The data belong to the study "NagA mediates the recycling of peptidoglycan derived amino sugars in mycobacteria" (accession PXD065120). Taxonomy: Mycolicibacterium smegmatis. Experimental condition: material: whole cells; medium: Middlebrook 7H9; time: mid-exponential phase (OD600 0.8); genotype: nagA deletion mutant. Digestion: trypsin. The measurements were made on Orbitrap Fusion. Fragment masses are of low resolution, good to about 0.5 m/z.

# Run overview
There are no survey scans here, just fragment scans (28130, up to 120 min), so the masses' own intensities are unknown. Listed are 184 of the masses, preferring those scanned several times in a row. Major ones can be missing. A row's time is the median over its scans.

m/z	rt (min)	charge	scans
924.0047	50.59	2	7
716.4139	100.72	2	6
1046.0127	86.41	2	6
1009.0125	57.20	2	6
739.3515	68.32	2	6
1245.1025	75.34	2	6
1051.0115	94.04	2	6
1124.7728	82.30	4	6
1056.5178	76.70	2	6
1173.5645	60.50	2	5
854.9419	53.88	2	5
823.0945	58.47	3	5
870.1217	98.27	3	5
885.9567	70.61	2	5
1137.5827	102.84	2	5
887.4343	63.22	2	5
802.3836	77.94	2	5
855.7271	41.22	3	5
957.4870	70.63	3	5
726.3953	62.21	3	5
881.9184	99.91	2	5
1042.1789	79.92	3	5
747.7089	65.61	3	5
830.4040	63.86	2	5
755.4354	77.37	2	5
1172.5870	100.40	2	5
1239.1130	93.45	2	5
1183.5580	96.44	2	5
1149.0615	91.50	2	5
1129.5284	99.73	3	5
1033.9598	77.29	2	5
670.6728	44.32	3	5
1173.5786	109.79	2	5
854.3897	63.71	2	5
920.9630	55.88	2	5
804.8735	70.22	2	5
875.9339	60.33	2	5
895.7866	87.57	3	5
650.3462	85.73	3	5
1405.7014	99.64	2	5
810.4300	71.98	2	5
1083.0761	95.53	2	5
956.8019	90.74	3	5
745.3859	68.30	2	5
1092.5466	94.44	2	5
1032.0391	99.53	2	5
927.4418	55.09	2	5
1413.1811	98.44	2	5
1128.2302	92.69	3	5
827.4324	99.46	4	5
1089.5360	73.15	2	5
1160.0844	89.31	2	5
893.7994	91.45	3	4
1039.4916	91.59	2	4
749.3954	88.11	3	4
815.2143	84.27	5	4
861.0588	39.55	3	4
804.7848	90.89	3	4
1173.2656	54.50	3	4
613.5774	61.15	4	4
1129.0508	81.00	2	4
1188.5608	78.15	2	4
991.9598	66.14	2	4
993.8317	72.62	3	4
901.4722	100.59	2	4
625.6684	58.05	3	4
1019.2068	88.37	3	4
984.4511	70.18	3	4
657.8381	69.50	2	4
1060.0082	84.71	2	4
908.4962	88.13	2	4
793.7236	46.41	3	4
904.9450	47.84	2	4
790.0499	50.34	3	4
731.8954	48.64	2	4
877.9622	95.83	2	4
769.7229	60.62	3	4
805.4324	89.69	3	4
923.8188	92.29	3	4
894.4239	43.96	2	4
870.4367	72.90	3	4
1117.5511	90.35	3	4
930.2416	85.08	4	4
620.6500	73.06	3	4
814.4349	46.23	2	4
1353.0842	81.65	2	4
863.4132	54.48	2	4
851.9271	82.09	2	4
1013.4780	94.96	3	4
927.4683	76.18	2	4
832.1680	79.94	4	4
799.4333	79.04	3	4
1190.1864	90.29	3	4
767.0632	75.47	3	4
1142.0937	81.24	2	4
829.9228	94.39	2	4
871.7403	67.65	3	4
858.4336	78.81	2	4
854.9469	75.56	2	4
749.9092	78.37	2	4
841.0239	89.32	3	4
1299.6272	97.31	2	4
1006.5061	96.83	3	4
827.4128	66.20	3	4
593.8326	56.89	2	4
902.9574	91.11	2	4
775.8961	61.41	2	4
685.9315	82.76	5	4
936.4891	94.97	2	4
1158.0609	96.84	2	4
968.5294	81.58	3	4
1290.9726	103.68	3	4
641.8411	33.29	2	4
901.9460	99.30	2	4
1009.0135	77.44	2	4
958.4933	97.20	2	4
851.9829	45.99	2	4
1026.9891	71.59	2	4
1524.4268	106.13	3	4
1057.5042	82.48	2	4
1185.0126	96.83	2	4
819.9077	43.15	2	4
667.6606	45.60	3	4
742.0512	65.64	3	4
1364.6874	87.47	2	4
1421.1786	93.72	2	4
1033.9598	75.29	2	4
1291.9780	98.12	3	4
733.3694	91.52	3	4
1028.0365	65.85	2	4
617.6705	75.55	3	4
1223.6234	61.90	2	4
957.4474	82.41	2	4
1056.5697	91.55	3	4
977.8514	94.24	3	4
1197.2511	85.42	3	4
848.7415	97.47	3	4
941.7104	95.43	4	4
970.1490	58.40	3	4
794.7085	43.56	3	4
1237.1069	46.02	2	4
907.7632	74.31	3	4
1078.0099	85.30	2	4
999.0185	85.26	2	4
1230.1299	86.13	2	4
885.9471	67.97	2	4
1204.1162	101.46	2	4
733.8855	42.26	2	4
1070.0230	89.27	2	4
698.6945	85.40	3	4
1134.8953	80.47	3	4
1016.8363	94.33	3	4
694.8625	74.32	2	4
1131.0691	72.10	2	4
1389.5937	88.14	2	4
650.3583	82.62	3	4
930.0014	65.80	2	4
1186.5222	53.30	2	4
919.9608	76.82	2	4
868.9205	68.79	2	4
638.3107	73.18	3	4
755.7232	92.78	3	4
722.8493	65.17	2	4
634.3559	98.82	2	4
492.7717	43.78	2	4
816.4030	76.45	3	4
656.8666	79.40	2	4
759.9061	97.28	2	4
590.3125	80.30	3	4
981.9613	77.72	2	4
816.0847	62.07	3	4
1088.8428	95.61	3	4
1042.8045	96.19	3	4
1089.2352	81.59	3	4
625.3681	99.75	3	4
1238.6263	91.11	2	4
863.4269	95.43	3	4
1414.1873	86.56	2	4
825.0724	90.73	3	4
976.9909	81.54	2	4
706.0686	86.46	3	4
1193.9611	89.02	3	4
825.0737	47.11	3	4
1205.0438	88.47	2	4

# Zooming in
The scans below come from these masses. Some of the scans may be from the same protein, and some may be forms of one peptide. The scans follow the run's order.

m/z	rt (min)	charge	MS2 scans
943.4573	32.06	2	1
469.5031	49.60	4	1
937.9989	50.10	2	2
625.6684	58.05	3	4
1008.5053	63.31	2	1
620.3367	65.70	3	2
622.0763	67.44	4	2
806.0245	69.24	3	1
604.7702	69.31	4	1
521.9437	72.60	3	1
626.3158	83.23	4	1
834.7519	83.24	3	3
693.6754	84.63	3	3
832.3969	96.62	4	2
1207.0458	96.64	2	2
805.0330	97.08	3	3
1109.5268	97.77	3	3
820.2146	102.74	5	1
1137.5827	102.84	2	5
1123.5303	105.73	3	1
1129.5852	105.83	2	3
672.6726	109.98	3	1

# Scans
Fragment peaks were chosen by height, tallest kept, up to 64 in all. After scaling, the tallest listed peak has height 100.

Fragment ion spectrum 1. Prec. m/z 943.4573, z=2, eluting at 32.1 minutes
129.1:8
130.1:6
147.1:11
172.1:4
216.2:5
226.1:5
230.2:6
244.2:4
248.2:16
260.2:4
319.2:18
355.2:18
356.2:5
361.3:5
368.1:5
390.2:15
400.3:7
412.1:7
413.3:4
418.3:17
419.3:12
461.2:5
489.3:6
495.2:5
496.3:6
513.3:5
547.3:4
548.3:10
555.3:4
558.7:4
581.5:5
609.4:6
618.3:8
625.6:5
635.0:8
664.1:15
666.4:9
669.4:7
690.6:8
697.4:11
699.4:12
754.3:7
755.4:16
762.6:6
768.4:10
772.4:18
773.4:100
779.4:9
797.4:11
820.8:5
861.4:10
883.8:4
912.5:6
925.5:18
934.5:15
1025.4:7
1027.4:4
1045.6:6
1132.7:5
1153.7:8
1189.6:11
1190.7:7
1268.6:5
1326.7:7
Candidate peptides: {"MNTGGVHGSALGADEVAATK": "99%"}
From: Transketolase (tkt, A0QWY0)
Peak labels: 129.1 = y1-H2O | 147.1 = y1 | 230.2 = y2-H2O | 248.2 = y2 | 319.2 = y3 or a3 | 390.2 = y4 | 461.2 = b5 | 489.3 = y5 | 618.3 = y6 | 664.1 = y14++ | 669.4 = a7 | 697.4 = b7 | 699.4 = b15++ | 754.3 = b8 | 820.8 = y18++ | 861.4 = y9 | 912.5 = b10 | 934.5 = precursor-H2O++ | 1025.4 = b11 | 1045.6 = y11 | 1132.7 = y12 | 1153.7 = b13 | 1189.6 = y13 | 1190.7 = y13 13C | 1268.6 = b14 | 1326.7 = y14

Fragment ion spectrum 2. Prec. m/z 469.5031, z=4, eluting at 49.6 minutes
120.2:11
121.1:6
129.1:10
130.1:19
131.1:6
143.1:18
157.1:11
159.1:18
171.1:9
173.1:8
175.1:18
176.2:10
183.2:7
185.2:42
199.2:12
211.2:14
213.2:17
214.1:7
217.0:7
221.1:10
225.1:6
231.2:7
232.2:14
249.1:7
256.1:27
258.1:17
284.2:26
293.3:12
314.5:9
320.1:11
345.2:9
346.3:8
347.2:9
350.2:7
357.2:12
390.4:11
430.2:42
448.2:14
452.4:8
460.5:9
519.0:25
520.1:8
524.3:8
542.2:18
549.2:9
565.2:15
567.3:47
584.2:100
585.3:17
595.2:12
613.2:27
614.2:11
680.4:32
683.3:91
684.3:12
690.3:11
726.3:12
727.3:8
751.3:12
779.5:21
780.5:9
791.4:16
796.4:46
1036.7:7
Candidate peptides: {"EHAM[Oxidation]GAILSGIVLHGPTR": "99%"}
From: Transketolase (tkt, A0QWY0)
Peak labels: 157.1 = y1-H2O | 175.1 = y1 | 249.1 = b2-H2O | 284.2 = y5++ | 320.1 = b3-H2O | 390.4 = y7++ | 430.2 = y4 | 519.0 = y10++ | 542.2 = b5 | 567.3 = y5 | 595.2 = b6-H2O | 613.2 = b6 | 614.2 = b6 13C | 680.4 = y6 | 726.3 = b7 | 779.5 = y7 | 780.5 = y7 13C | 791.4 = b16-H2O++ | 1036.7 = y10

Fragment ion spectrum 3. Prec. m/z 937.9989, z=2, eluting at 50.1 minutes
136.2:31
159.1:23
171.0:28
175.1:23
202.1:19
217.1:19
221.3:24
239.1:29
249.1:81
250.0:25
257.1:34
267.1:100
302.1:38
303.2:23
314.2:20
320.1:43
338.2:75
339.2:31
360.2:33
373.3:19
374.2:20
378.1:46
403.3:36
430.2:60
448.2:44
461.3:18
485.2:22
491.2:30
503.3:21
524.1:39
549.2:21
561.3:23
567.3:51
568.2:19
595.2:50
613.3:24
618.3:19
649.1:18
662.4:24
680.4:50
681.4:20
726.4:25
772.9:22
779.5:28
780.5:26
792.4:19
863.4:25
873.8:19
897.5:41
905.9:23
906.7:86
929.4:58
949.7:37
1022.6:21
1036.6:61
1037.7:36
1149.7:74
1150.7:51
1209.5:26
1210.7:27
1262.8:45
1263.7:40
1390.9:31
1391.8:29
The same neutral mass as scan 2, in a different charge state. The peaks in common include scan 2's b6, b7, y1, y4, y5, y6, y7 and y10.
Candidate peptides: {"EHAM[Oxidation]GAILSGIVLHGPTR": "99%"}
From: Transketolase (tkt, A0QWY0)
Peak labels: 175.1 = y1 | 239.1 = a2 | 249.1 = b2-H2O | 267.1 = b2 | 320.1 = b3-H2O | 338.2 = b3 | 373.3 = y3 | 430.2 = y4 | 485.2 = b4 | 567.3 = y5 | 568.2 = y5 13C | 595.2 = b6-H2O | 613.3 = b6 | 662.4 = y6-H2O | 680.4 = y6 | 681.4 = y6 13C | 726.4 = b7 | 779.5 = y7 | 873.8 = y17++ | 949.7 = y9 | 1036.6 = y10 | 1037.7 = y10 13C | 1149.7 = y11 | 1150.7 = y11 13C | 1262.8 = y12 | 1263.7 = y12 13C | 1390.9 = y14 | 1391.8 = y14 13C

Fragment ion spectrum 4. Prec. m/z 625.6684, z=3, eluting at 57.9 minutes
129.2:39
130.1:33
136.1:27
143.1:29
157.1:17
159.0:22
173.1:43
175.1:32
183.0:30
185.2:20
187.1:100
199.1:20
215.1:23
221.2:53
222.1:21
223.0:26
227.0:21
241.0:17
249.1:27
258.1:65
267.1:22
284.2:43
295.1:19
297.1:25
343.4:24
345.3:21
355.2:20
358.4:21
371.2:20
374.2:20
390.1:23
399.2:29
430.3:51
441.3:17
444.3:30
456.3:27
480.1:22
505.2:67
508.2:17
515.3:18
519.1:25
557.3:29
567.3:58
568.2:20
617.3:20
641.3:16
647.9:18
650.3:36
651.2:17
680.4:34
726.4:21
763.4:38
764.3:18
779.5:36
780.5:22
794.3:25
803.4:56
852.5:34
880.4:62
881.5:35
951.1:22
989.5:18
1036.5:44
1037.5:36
The same neutral mass as scan 2, in a different charge state, but 8 min later. Shared peaks include scan 2's y1, y4, y5, y5++, y6, y7, y10 and y10++.
Candidate peptides: {"EHAM[Oxidation]GAILSGIVLHGPTR": "99%"}
From: Transketolase (tkt, A0QWY0)
Peak labels: 157.1 = y1-H2O | 175.1 = y1 | 187.1 = y3++ | 249.1 = b2-H2O | 267.1 = b2 | 284.2 = y5++ | 430.3 = y4 | 519.1 = y10++ | 567.3 = y5 | 568.2 = y5 13C | 680.4 = y6 | 726.4 = b7 | 779.5 = y7 | 780.5 = y7 13C | 1036.5 = y10 | 1037.5 = y10 13C

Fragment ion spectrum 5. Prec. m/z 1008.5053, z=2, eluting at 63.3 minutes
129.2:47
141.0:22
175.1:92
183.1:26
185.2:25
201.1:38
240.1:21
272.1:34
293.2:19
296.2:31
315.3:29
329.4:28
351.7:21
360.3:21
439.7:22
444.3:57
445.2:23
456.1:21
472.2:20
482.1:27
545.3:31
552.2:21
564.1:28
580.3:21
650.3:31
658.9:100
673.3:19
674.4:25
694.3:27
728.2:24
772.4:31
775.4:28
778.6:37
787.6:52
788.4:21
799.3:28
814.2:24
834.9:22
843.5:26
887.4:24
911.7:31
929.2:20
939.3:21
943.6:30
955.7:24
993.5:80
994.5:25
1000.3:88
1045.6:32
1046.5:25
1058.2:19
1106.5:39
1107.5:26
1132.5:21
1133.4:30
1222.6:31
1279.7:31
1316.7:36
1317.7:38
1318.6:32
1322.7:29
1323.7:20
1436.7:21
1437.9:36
Candidate peptides: {"ISIEHNTDIAFSEDVVAR": "99%"}
From: Transketolase (tkt, A0QWY0)
Peak labels: 175.1 = y1 | 183.1 = b2-H2O | 201.1 = b2 | 296.2 = b3-H2O | 444.3 = y4 | 445.2 = y4 13C | 552.2 = a5 | 580.3 = b5 | 694.3 = b6 | 775.4 = y7 | 787.6 = y14++ | 993.5 = y9 | 994.5 = y9 13C | 1106.5 = y10 | 1107.5 = y10 13C | 1322.7 = y12 | 1323.7 = y12 13C | 1436.7 = y13

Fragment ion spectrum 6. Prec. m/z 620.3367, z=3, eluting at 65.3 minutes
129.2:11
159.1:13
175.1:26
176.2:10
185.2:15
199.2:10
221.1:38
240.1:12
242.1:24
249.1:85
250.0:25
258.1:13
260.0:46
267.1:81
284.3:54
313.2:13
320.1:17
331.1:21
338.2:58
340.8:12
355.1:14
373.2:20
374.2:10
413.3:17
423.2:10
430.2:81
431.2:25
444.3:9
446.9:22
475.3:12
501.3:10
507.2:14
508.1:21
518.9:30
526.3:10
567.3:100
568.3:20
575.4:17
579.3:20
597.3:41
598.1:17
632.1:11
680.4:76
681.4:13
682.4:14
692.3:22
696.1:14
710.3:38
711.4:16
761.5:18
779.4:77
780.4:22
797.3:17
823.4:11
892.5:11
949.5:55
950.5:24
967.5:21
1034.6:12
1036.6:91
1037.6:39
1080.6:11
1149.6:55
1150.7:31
Relative to scan 3, this peptide measures about 15.99 Da lighter. The peaks in common include scan 3's y3, y4, y5, y6, y7, y9, y10 and y11. Moved by the same mass: scan 3's b6 to 597.3, b7 to 710.3.
Candidate peptides: {"EHAMGAILSGIVLHGPTR": "99%"}
From: Transketolase (tkt, A0QWY0)
Peak labels: 175.1 = y1 | 249.1 = b2-H2O | 267.1 = b2 | 284.3 = y5++ | 320.1 = b3-H2O | 338.2 = b3 | 373.2 = y3 | 430.2 = y4 | 431.2 = y4 13C | 446.9 = y8++ or b9-H2O++ | 475.3 = y9++ or b10-H2O++ | 508.1 = b5-H2O or y15+++ | 518.9 = y10++ | 526.3 = b5 | 567.3 = y5 | 568.3 = y5 13C | 575.4 = y11++ | 579.3 = b6-H2O | 597.3 = b6 | 598.1 = b6 13C | 632.1 = y12++ | 680.4 = y6 | 681.4 = y6 13C | 692.3 = b7-H2O | 696.1 = y14++ | 710.3 = b7 | 711.4 = b7 13C | 761.5 = y15++ | 779.4 = y7 | 780.4 = y7 13C | 797.3 = y16++ | 823.4 = b8 | 892.5 = y8 | 949.5 = y9 | 950.5 = y9 13C | 967.5 = b10 | 1036.6 = y10 | 1037.6 = y10 13C | 1080.6 = b11 | 1149.6 = y11 | 1150.7 = y11 13C

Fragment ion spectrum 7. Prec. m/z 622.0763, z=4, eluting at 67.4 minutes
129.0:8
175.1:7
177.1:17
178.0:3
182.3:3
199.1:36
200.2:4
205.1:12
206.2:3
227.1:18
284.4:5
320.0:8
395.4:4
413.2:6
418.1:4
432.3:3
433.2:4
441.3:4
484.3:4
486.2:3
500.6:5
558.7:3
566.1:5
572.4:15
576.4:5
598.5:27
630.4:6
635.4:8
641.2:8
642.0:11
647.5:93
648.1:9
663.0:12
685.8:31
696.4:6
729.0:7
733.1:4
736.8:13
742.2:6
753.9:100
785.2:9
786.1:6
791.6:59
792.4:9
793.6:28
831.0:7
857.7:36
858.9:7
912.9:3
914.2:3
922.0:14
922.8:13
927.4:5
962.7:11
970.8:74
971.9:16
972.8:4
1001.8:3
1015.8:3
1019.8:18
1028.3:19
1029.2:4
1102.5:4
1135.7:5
Candidate peptides: {"ILGFDPEKNFEVRDEVIAHTR": "99%"}
From: Transketolase (tkt, A0QWY0)
Peak labels: 175.1 = y1 | 199.1 = a2 | 227.1 = b2 | 284.4 = b3 | 484.3 = y4 | 572.4 = b10-H2O++ or y14+++ | 598.5 = y10++ | 647.5 = y16+++ | 663.0 = y11++ | 685.8 = y17+++ | 696.4 = y6 | 736.8 = y12++ | 753.9 = y19+++ | 791.6 = y20+++ | 793.6 = y13++ | 831.0 = b14++ | 857.7 = y14++ | 922.0 = y15++ | 970.8 = y16++ | 1001.8 = b17++ | 1028.3 = y17++ or b18-H2O++

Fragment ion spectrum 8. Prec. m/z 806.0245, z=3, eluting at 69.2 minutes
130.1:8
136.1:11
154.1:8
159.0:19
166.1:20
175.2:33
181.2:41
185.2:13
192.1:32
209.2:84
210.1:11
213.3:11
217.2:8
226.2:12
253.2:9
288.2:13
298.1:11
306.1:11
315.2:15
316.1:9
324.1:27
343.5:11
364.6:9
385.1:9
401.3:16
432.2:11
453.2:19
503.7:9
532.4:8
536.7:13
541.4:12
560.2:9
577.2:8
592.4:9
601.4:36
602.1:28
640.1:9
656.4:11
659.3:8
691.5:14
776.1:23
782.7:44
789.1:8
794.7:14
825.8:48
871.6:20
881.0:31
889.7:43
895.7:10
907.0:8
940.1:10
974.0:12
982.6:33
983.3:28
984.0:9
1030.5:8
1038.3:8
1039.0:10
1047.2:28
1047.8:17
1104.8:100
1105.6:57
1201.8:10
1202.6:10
Candidate peptides: {"AHDEWQVSFDEWAEREPER": "99%"}
From: Transketolase (tkt, A0QWY0)
Peak labels: 159.0 = immonium W | 175.2 = y1 | 181.2 = a2 | 209.2 = b2 | 306.1 = b3-H2O | 324.1 = b3 | 401.3 = y3 | 453.2 = b4 | 592.4 = y9-H2O++ | 601.4 = y9++ | 776.1 = y12++ | 782.7 = y18+++ | 825.8 = y13++ | 889.7 = y14++ | 982.6 = y15++ | 1047.2 = y16++ | 1104.8 = y17++

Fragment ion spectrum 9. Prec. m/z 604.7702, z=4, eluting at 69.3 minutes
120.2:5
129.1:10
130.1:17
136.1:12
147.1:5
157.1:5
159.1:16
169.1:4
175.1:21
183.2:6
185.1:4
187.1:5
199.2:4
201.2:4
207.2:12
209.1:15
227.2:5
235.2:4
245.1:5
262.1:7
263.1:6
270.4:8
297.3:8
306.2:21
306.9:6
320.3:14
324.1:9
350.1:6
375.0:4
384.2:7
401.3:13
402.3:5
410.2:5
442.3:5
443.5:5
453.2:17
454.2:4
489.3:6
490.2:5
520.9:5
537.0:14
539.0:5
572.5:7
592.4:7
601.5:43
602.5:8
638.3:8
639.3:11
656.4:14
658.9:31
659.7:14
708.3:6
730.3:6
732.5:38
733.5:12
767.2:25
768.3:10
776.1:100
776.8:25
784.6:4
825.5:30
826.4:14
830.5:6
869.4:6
The same neutral mass as scan 8, at another charge and at about the same time. Shared peaks include scan 8's b2, b3, b4, y1, y3, y9++, y12++ and y13++.
Candidate peptides: {"AHDEWQVSFDEWAEREPER": "99%"}
From: Transketolase (tkt, A0QWY0)
Peak labels: 120.2 = immonium F | 157.1 = y1-H2O | 159.1 = immonium W | 175.1 = y1 | 201.2 = y3++ | 209.1 = b2 | 227.2 = b4++ | 306.2 = b3-H2O | 320.3 = b5++ | 324.1 = b3 | 401.3 = y3 | 453.2 = b4 | 454.2 = b4 13C | 537.0 = y8++ | 601.5 = y9++ | 639.3 = b5 | 658.9 = y10++ | 732.5 = y11++ | 767.2 = b6 | 768.3 = b6 13C | 776.1 = y12++ | 825.5 = y13++

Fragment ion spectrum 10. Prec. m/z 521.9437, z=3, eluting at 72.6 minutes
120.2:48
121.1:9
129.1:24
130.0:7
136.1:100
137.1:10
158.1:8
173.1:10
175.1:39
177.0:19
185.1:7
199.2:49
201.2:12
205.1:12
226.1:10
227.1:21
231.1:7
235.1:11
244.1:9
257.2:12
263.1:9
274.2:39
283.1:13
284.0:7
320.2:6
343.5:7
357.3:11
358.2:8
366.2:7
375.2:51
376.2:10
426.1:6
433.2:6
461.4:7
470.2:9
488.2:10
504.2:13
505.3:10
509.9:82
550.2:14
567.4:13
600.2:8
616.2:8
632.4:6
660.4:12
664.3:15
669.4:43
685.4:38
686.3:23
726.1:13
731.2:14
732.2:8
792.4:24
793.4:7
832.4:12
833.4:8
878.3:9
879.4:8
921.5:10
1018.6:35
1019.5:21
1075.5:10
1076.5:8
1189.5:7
Compared with scan 7, the neutral mass is about 921.47 Da lighter. The peaks in common include scan 7's b2 and y1. Shifted by that mass, divided by the ion's charge: scan 7's y15++ to 461.4 (y7++ here), y16++ to 509.9 (y8++ here).
Candidate peptides: {"ILGFDPEKNFEVR": "99%"}
From: Transketolase (tkt, A0QWY0)
Peak labels: 120.2 = immonium F | 158.1 = y1-NH3 | 175.1 = y1 | 199.2 = a2 | 227.1 = b2 | 257.2 = y2-NH3 | 274.2 = y2 | 461.4 = y7++ | 509.9 = y8++ | 550.2 = y4 | 567.4 = y9++ | 660.4 = y11-H2O++ | 664.3 = y5 | 669.4 = y11++ | 726.1 = y12++ | 792.4 = y6 | 793.4 = y6 13C | 921.5 = y7 | 1018.6 = y8 | 1019.5 = y8 13C

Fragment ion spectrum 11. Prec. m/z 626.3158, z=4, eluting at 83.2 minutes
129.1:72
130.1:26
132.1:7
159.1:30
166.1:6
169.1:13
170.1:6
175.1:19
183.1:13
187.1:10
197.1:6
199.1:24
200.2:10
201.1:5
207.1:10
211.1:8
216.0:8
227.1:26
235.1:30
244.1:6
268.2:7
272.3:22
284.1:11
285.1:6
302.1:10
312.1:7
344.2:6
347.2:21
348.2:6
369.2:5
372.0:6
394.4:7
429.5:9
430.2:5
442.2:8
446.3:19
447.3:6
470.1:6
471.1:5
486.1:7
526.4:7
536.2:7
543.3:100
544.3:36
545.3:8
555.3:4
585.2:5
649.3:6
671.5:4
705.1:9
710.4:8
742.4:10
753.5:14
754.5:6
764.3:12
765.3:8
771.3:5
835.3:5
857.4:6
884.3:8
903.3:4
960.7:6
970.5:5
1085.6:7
Candidate peptides: {"LPEGWDADLPHWDLDAKPVATR": "99%"}
From: Transketolase (tkt, A0QWY0)
Peak labels: 159.1 = immonium W | 175.1 = y1 | 183.1 = a2 | 199.1 = b4++ | 211.1 = b2 | 272.3 = y5++ | 312.1 = a3 | 347.2 = y3 | 369.2 = a4 | 429.5 = y8++ | 446.3 = y4 | 447.3 = y4 13C | 526.4 = y5-NH3 | 543.3 = y5 | 544.3 = y5 13C | 555.3 = a5 | 671.5 = y6 | 705.1 = y12++ | 742.4 = y7 | 753.5 = y13++ | 857.4 = y8 | 884.3 = b8 | 960.7 = y17++ | 970.5 = y9 | 1085.6 = y10

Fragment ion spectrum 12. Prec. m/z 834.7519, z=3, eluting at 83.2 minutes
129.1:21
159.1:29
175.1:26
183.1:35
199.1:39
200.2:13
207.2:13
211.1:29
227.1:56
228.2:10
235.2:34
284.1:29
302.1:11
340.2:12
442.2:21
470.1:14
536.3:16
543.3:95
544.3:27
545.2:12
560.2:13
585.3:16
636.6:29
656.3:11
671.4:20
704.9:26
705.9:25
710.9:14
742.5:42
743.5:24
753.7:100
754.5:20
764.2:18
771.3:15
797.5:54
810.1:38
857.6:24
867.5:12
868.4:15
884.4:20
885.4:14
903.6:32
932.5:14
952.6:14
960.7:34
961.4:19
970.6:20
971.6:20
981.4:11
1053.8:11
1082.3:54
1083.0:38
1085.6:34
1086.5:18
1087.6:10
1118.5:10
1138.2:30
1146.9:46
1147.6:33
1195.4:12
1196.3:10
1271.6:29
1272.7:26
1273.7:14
Same neutral mass as scan 11, in a different charge state and at about the same time. Shared peaks include scan 11's y6, y7, y8, y9, y10, y12++, y13++ and y17++.
Candidate peptides: {"LPEGWDADLPHWDLDAKPVATR": "99%"}
From: Transketolase (tkt, A0QWY0)
Peak labels: 159.1 = immonium W | 175.1 = y1 | 183.1 = a2 | 199.1 = b4++ | 211.1 = b2 | 340.2 = b3 | 543.3 = y5 | 544.3 = y5 13C | 636.6 = y11++ | 671.4 = y6 | 704.9 = y12++ | 742.5 = y7 | 743.5 = y7 13C | 753.7 = y13++ | 797.5 = y21+++ | 810.1 = y14++ | 857.6 = y8 | 867.5 = y15++ | 884.4 = b8 | 885.4 = b8 13C | 960.7 = y17++ | 970.6 = y9 | 1053.8 = y18++ | 1082.3 = y19++ | 1085.6 = y10 | 1086.5 = y10 13C | 1146.9 = y20++ | 1195.4 = y21++ | 1271.6 = y11 | 1272.7 = y11 13C

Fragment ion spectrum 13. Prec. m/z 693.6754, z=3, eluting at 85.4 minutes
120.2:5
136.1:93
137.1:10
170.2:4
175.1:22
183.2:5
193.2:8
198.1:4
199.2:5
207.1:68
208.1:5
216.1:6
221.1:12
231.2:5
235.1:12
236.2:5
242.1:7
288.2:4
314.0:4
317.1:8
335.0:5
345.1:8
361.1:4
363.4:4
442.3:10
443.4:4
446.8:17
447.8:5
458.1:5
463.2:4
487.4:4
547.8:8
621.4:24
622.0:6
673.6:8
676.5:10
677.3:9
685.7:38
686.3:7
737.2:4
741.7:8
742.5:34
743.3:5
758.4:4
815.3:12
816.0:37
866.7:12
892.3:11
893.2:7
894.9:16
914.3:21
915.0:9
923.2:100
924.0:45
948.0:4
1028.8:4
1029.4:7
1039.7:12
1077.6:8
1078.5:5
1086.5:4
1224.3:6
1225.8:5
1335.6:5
Candidate peptides: {"AYGGTFLQFSDYMRPAVR": "99%"}
From: Transketolase (tkt, A0QWY0)
Peak labels: 120.2 = immonium F | 136.1 = immonium Y | 175.1 = y1 | 207.1 = a2 | 235.1 = b2 | 345.1 = y3 | 442.3 = y4 | 443.4 = y4 13C | 446.8 = y7++ | 547.8 = y9++ | 621.4 = y10++ | 685.7 = y11++ | 815.3 = y13++ | 892.3 = y7 | 893.2 = y7 13C | 914.3 = y16-H2O++ or y16-NH3++ | 923.2 = y16++

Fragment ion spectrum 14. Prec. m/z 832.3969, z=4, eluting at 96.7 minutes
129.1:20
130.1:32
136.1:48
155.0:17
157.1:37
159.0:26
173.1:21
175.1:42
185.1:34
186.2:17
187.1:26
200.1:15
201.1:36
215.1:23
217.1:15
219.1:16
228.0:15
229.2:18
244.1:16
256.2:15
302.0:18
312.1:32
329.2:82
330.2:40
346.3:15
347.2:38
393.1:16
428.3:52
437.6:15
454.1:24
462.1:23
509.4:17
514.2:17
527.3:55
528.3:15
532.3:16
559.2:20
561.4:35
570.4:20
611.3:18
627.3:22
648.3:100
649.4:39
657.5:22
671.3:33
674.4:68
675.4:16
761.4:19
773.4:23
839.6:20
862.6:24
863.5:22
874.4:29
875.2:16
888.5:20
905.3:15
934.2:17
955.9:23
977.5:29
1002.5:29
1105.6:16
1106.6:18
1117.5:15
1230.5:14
Candidate peptides: {"TTAEEITALTQPNHPDDWTDLDTLSVDTAR": "90%"}
From: Transketolase (tkt, A0QWY0)
Peak labels: 157.1 = y1-H2O | 159.0 = immonium W | 175.1 = y1 | 185.1 = b2-H2O | 229.2 = y2-NH3 | 256.2 = b3-H2O | 347.2 = y3 | 462.1 = y4 | 514.2 = b5-H2O | 532.3 = b5 | 561.4 = y5 | 627.3 = b6-H2O | 648.3 = y6 | 649.4 = y6 13C | 761.4 = y7 | 977.5 = y9

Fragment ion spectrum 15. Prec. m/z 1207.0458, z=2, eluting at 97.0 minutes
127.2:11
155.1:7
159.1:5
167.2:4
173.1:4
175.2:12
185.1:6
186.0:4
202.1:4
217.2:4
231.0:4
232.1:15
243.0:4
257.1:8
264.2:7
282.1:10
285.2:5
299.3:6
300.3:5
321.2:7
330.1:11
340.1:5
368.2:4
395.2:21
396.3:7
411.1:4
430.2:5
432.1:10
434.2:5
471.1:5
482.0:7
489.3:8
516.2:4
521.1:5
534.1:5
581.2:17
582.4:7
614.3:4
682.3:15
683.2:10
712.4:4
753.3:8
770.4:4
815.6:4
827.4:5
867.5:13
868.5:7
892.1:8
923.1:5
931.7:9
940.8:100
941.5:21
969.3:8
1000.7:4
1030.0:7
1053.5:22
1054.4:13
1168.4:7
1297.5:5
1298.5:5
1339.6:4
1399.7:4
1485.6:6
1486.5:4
Candidate peptides: {"GANSFGPPSISTEDWNATWYGR": "99%"}
From: Transketolase (tkt, A0QWY0)
Peak labels: 159.1 = immonium W | 175.2 = y1 | 232.1 = y2 | 243.0 = b3 | 330.1 = b4 | 395.2 = y3 | 396.3 = y3 13C | 516.2 = b6-H2O | 534.1 = b6 | 581.2 = y4 | 582.4 = y4 13C | 614.3 = b7-NH3 | 682.3 = y5 | 753.3 = y6 | 867.5 = y7 | 868.5 = y7 13C | 931.7 = y16-H2O++ | 940.8 = y16++ | 1053.5 = y8 | 1054.4 = y8 13C | 1168.4 = y9 | 1297.5 = y10 | 1485.6 = y12 | 1486.5 = y12 13C

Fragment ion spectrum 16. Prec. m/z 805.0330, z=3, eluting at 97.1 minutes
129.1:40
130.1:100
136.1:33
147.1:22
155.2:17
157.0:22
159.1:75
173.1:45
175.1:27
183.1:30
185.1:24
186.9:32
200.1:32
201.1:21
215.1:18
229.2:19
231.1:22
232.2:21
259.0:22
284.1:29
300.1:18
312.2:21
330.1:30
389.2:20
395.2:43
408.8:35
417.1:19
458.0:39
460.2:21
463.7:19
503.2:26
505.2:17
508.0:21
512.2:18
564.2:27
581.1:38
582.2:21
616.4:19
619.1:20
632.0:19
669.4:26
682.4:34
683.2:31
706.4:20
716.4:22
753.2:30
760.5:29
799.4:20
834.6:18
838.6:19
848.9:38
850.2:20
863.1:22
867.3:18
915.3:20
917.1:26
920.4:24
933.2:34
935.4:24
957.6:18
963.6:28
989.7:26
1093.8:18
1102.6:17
Same neutral mass as scan 15, in a different charge state and at about the same time. The peaks in common include scan 15's b4, y1, y3, y4, y5, y6 and y7.
Candidate peptides: {"GANSFGPPSISTEDWNATWYGR": "90%"}
From: Transketolase (tkt, A0QWY0)
Peak labels: 129.1 = b2 | 136.1 = immonium Y | 157.0 = y1-H2O | 159.1 = immonium W | 175.1 = y1 | 215.1 = a3 or y2-NH3 | 312.2 = b4-H2O | 330.1 = b4 | 395.2 = y3 | 460.2 = b5-NH3 | 564.2 = y4-NH3 | 581.1 = y4 | 682.4 = y5 | 753.2 = y6 | 867.3 = y7 | 917.1 = b18++

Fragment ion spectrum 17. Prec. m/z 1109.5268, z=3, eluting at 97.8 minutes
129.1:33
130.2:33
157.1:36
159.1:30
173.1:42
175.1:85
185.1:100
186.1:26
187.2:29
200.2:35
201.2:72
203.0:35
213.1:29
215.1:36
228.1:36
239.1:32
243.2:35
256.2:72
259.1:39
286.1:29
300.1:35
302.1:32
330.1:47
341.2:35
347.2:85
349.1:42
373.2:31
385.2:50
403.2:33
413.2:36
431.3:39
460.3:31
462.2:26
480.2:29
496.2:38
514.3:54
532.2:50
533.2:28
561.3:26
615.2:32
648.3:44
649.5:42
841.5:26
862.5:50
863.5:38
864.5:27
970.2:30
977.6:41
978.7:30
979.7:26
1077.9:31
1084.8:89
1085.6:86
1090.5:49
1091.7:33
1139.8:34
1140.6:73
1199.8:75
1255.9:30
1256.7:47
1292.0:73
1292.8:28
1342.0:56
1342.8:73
Same neutral mass as scan 14, at another charge. Shared peaks include that scan's b5, y1, y3, y4, y5, y6 and y9.
Candidate peptides: {"TTAEEITALTQPNHPDDWTDLDTLSVDTAR": "99%"}
From: Transketolase (tkt, A0QWY0)
Peak labels: 157.1 = y1-H2O | 159.1 = immonium W | 175.1 = y1 | 185.1 = b2-H2O | 203.0 = b2 | 228.1 = y2-H2O | 256.2 = b3-H2O | 347.2 = y3 | 385.2 = b4-H2O | 403.2 = b4 | 462.2 = y4 | 532.2 = b5 | 561.3 = y5 | 648.3 = y6 | 862.5 = y8 | 977.6 = y9 | 978.7 = y9 13C | 1084.8 = y19++ | 1090.5 = y10 | 1091.7 = y10 13C | 1255.9 = y22++ | 1256.7 = b12 | 1342.0 = y24++

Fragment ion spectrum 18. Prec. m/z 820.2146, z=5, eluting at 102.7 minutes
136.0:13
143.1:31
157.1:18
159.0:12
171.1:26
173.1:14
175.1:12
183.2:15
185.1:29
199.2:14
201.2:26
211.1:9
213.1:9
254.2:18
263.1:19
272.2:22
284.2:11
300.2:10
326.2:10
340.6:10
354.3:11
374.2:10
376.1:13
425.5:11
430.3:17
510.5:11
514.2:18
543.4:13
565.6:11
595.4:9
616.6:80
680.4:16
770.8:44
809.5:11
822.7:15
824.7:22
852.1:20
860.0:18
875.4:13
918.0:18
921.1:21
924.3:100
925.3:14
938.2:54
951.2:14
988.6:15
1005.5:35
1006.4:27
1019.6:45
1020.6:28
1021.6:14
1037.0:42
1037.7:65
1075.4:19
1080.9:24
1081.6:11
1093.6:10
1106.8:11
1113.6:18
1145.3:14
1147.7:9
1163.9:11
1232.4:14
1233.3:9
Candidate peptides: {"LASLM[Oxidation]DIDPIYVWTHDSIGLGEDGPTHQPIEHLAALR": "90%"}
From: Transketolase (tkt, A0QWY0)
Peak labels: 136.0 = immonium Y | 157.1 = a2 or y1-H2O | 159.0 = immonium W | 175.1 = y1 | 185.1 = b2 | 254.2 = b3-H2O | 272.2 = b3 | 430.3 = y4 | 510.5 = y9++ | 514.2 = b5-H2O | 543.4 = y5 | 680.4 = y6 | 770.8 = y14++ | 809.5 = y7 | 875.4 = b8 | 921.1 = y17++ | 1019.6 = y9 | 1020.6 = y9 13C | 1147.7 = y10 | 1163.9 = y22++ | 1232.4 = y23++ or y33-H2O+++

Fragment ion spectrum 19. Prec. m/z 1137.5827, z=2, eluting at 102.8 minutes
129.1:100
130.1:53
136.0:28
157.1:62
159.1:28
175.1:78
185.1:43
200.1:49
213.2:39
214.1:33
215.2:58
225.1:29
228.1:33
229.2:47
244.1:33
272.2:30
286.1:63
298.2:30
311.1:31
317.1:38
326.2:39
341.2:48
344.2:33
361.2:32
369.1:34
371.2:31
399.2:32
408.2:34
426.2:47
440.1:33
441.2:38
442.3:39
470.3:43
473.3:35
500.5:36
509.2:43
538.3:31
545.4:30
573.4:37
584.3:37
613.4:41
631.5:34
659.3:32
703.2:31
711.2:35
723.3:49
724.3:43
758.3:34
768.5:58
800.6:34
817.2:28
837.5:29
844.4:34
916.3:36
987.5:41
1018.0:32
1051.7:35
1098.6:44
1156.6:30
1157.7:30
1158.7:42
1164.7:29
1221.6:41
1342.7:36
Candidate peptides: {"GVEITTGPLGQGLASAVGM[Oxidation]AMAAR": "55%", "GVEITTGPLGQGLASAVGMAM[Oxidation]AAR": "35%"}
Localization is not certain.
From: Transketolase (tkt, A0QWY0)
Peak labels for the leading candidate: 129.1 = a2 | 157.1 = b2 | 175.1 = y1 | 228.1 = y2-H2O | 286.1 = b3 | 317.1 = y3 | 399.2 = b4 | 723.3 = y7 | 837.5 = y18++ | 1164.7 = y12 | 1221.6 = y13

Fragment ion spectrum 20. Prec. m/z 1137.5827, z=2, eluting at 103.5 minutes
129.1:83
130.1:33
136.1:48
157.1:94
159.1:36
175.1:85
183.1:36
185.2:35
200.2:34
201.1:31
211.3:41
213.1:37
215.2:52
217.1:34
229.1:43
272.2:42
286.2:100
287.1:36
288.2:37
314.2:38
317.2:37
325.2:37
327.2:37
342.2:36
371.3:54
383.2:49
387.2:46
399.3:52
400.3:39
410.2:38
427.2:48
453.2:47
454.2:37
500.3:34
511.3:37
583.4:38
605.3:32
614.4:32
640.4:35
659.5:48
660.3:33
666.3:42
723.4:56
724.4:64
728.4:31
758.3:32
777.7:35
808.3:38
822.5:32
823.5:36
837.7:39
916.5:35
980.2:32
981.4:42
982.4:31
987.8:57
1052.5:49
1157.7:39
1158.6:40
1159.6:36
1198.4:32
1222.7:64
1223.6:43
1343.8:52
Candidate peptides: {"GVEITTGPLGQGLASAVGM[Oxidation]AMAAR": "50%", "GVEITTGPLGQGLASAVGMAM[Oxidation]AAR": "50%"}
Localization is not certain.
From: Transketolase (tkt, A0QWY0)
Peak labels for the leading candidate: 129.1 = a2 | 157.1 = b2 | 175.1 = y1 | 286.2 = b3 | 317.2 = y3 | 399.3 = b4 | 500.3 = b5 | 666.3 = y6 | 723.4 = y7 | 822.5 = y8 | 837.7 = y18++

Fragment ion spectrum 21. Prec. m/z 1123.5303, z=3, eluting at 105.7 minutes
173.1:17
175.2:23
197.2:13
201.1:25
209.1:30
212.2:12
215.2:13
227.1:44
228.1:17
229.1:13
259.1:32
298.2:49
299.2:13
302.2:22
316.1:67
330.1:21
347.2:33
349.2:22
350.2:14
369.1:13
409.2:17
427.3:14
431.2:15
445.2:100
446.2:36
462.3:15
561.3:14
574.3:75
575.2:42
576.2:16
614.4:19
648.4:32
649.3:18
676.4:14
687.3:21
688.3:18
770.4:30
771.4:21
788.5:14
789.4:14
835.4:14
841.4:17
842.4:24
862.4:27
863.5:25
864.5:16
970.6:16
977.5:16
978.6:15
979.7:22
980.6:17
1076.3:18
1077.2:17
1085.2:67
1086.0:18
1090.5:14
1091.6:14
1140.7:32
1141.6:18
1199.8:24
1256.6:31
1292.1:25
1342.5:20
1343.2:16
Relative to scan 17, the neutral mass is about 42.01 Da heavier. Recurring here: that scan's y1, y3, y4, y5, y6, y9 and y10. Moved by the same mass: scan 17's b4 to 445.2, b5 to 574.3.
Candidate peptides: {"[Acetyl]-TTAEEITALTQPNHPDDWTDLDTLSVDTAR": "90%"}
From: Transketolase (tkt, A0QWY0)
Peak labels: 175.2 = y1 | 227.1 = b2-H2O | 298.2 = b3-H2O | 316.1 = b3 | 347.2 = y3 | 427.3 = b4-H2O | 445.2 = b4 | 446.2 = b4 13C | 462.3 = y4 | 561.3 = y5 | 574.3 = b5 | 648.4 = y6 | 687.3 = b6 | 770.4 = b7-H2O | 788.5 = b7 | 841.4 = b8-H2O | 862.4 = y8 or y15++ | 977.5 = y9 | 1090.5 = y10

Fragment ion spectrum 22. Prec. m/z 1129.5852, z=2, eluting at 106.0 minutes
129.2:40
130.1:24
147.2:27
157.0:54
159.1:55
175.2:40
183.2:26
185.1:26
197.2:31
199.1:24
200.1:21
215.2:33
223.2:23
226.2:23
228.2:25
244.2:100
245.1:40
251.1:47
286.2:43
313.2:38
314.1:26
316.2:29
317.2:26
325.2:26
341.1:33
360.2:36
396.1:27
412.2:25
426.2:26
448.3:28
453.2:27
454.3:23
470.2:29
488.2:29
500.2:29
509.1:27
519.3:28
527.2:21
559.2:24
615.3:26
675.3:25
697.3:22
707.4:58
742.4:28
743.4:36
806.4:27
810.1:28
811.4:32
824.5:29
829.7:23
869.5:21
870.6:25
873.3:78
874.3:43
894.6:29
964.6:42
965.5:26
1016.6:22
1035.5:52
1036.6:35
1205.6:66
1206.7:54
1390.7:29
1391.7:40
Candidate peptides: {"GVEITTGPLGQGLASAVGMAMAAR": "99%"}
From: Transketolase (tkt, A0QWY0)
Peak labels: 129.2 = a2 | 157.0 = b2 | 175.2 = y1 | 228.2 = y2-H2O | 286.2 = b3 | 317.2 = y3 | 448.3 = y4 | 500.2 = b5 | 519.3 = y5 | 707.4 = y7 | 806.4 = y8 | 829.7 = y18++ | 964.6 = y10 | 965.5 = y10 13C | 1035.5 = y11 | 1036.6 = y11 13C | 1205.6 = y13 | 1206.7 = y13 13C | 1390.7 = y15

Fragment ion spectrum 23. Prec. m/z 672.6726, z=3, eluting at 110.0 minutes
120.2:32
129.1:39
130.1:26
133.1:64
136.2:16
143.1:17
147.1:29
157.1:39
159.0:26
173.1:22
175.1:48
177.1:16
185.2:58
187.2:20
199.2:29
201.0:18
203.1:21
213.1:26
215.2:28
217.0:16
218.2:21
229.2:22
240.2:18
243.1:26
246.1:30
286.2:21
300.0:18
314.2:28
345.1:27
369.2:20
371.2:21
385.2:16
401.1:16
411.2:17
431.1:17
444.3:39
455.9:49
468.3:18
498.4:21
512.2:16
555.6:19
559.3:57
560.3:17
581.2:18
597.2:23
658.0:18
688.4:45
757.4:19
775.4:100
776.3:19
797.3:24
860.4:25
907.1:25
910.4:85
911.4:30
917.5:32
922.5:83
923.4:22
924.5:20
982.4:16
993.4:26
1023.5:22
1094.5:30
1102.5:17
Same neutral mass as scan 5, at another charge, but 47 min later. The peaks in common include that scan's b2, y1, y4, y7 and y9.
Candidate peptides: {"ISIEHNTDIAFSEDVVAR": "99%"}
From: Transketolase (tkt, A0QWY0)
Peak labels: 120.2 = immonium F | 157.1 = y1-H2O | 173.1 = a2 or y3++ | 175.1 = y1 | 201.0 = b2 | 246.1 = y2 | 286.2 = a3 | 314.2 = b3 | 345.1 = y3 | 444.3 = y4 | 455.9 = b8++ | 512.2 = b9++ | 559.3 = y5 | 560.3 = y5 13C | 688.4 = y6 | 775.4 = y7 | 776.3 = y7 13C | 910.4 = b8 | 911.4 = b8 13C | 922.5 = y8 | 923.4 = y8 13C | 993.4 = y9 | 1023.5 = b9 | 1094.5 = b10

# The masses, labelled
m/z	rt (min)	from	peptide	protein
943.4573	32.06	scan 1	MNTGGVHGSALGADEVAATK	tkt
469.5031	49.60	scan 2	EHAM[Oxidation]GAILSGIVLHGPTR	tkt
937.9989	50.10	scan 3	EHAM[Oxidation]GAILSGIVLHGPTR	tkt
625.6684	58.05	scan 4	EHAM[Oxidation]GAILSGIVLHGPTR	tkt
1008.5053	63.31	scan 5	ISIEHNTDIAFSEDVVAR	tkt
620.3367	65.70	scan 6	EHAMGAILSGIVLHGPTR	tkt
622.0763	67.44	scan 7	ILGFDPEKNFEVRDEVIAHTR	tkt
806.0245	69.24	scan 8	AHDEWQVSFDEWAEREPER	tkt
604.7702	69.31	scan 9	AHDEWQVSFDEWAEREPER	tkt
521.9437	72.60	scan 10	ILGFDPEKNFEVR	tkt
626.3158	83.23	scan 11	LPEGWDADLPHWDLDAKPVATR	tkt
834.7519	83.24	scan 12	LPEGWDADLPHWDLDAKPVATR	tkt
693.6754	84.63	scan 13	AYGGTFLQFSDYMRPAVR	tkt
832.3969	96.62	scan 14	TTAEEITALTQPNHPDDWTDLDTLSVDTAR	tkt
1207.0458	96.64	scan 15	GANSFGPPSISTEDWNATWYGR	tkt
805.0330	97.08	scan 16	GANSFGPPSISTEDWNATWYGR	tkt
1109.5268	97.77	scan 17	TTAEEITALTQPNHPDDWTDLDTLSVDTAR	tkt
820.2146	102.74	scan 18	LASLM[Oxidation]DIDPIYVWTHDSIGLGEDGPTHQPIEHLAALR	tkt
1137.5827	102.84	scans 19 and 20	GVEITTGPLGQGLASAVGM[Oxidation]AMAAR (site uncertain)	tkt
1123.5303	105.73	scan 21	[Acetyl]-TTAEEITALTQPNHPDDWTDLDTLSVDTAR	tkt
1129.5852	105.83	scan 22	GVEITTGPLGQGLASAVGMAMAAR	tkt
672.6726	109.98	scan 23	ISIEHNTDIAFSEDVVAR	tkt

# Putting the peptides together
- Scans 1, 2, 3, 4, 5, 6, 7, 8, 9, 10, 11, 12, 13, 14, 15, 16, 17, 18, 19, 20, 21, 22 and 23: 12 peptides of Transketolase (tkt, A0QWY0). These scans cover residues 2-31, 127-150, 209-226, 277-296, 298-318, 327-345, 357-378, 412-433 and 441-513 of its 696 residues.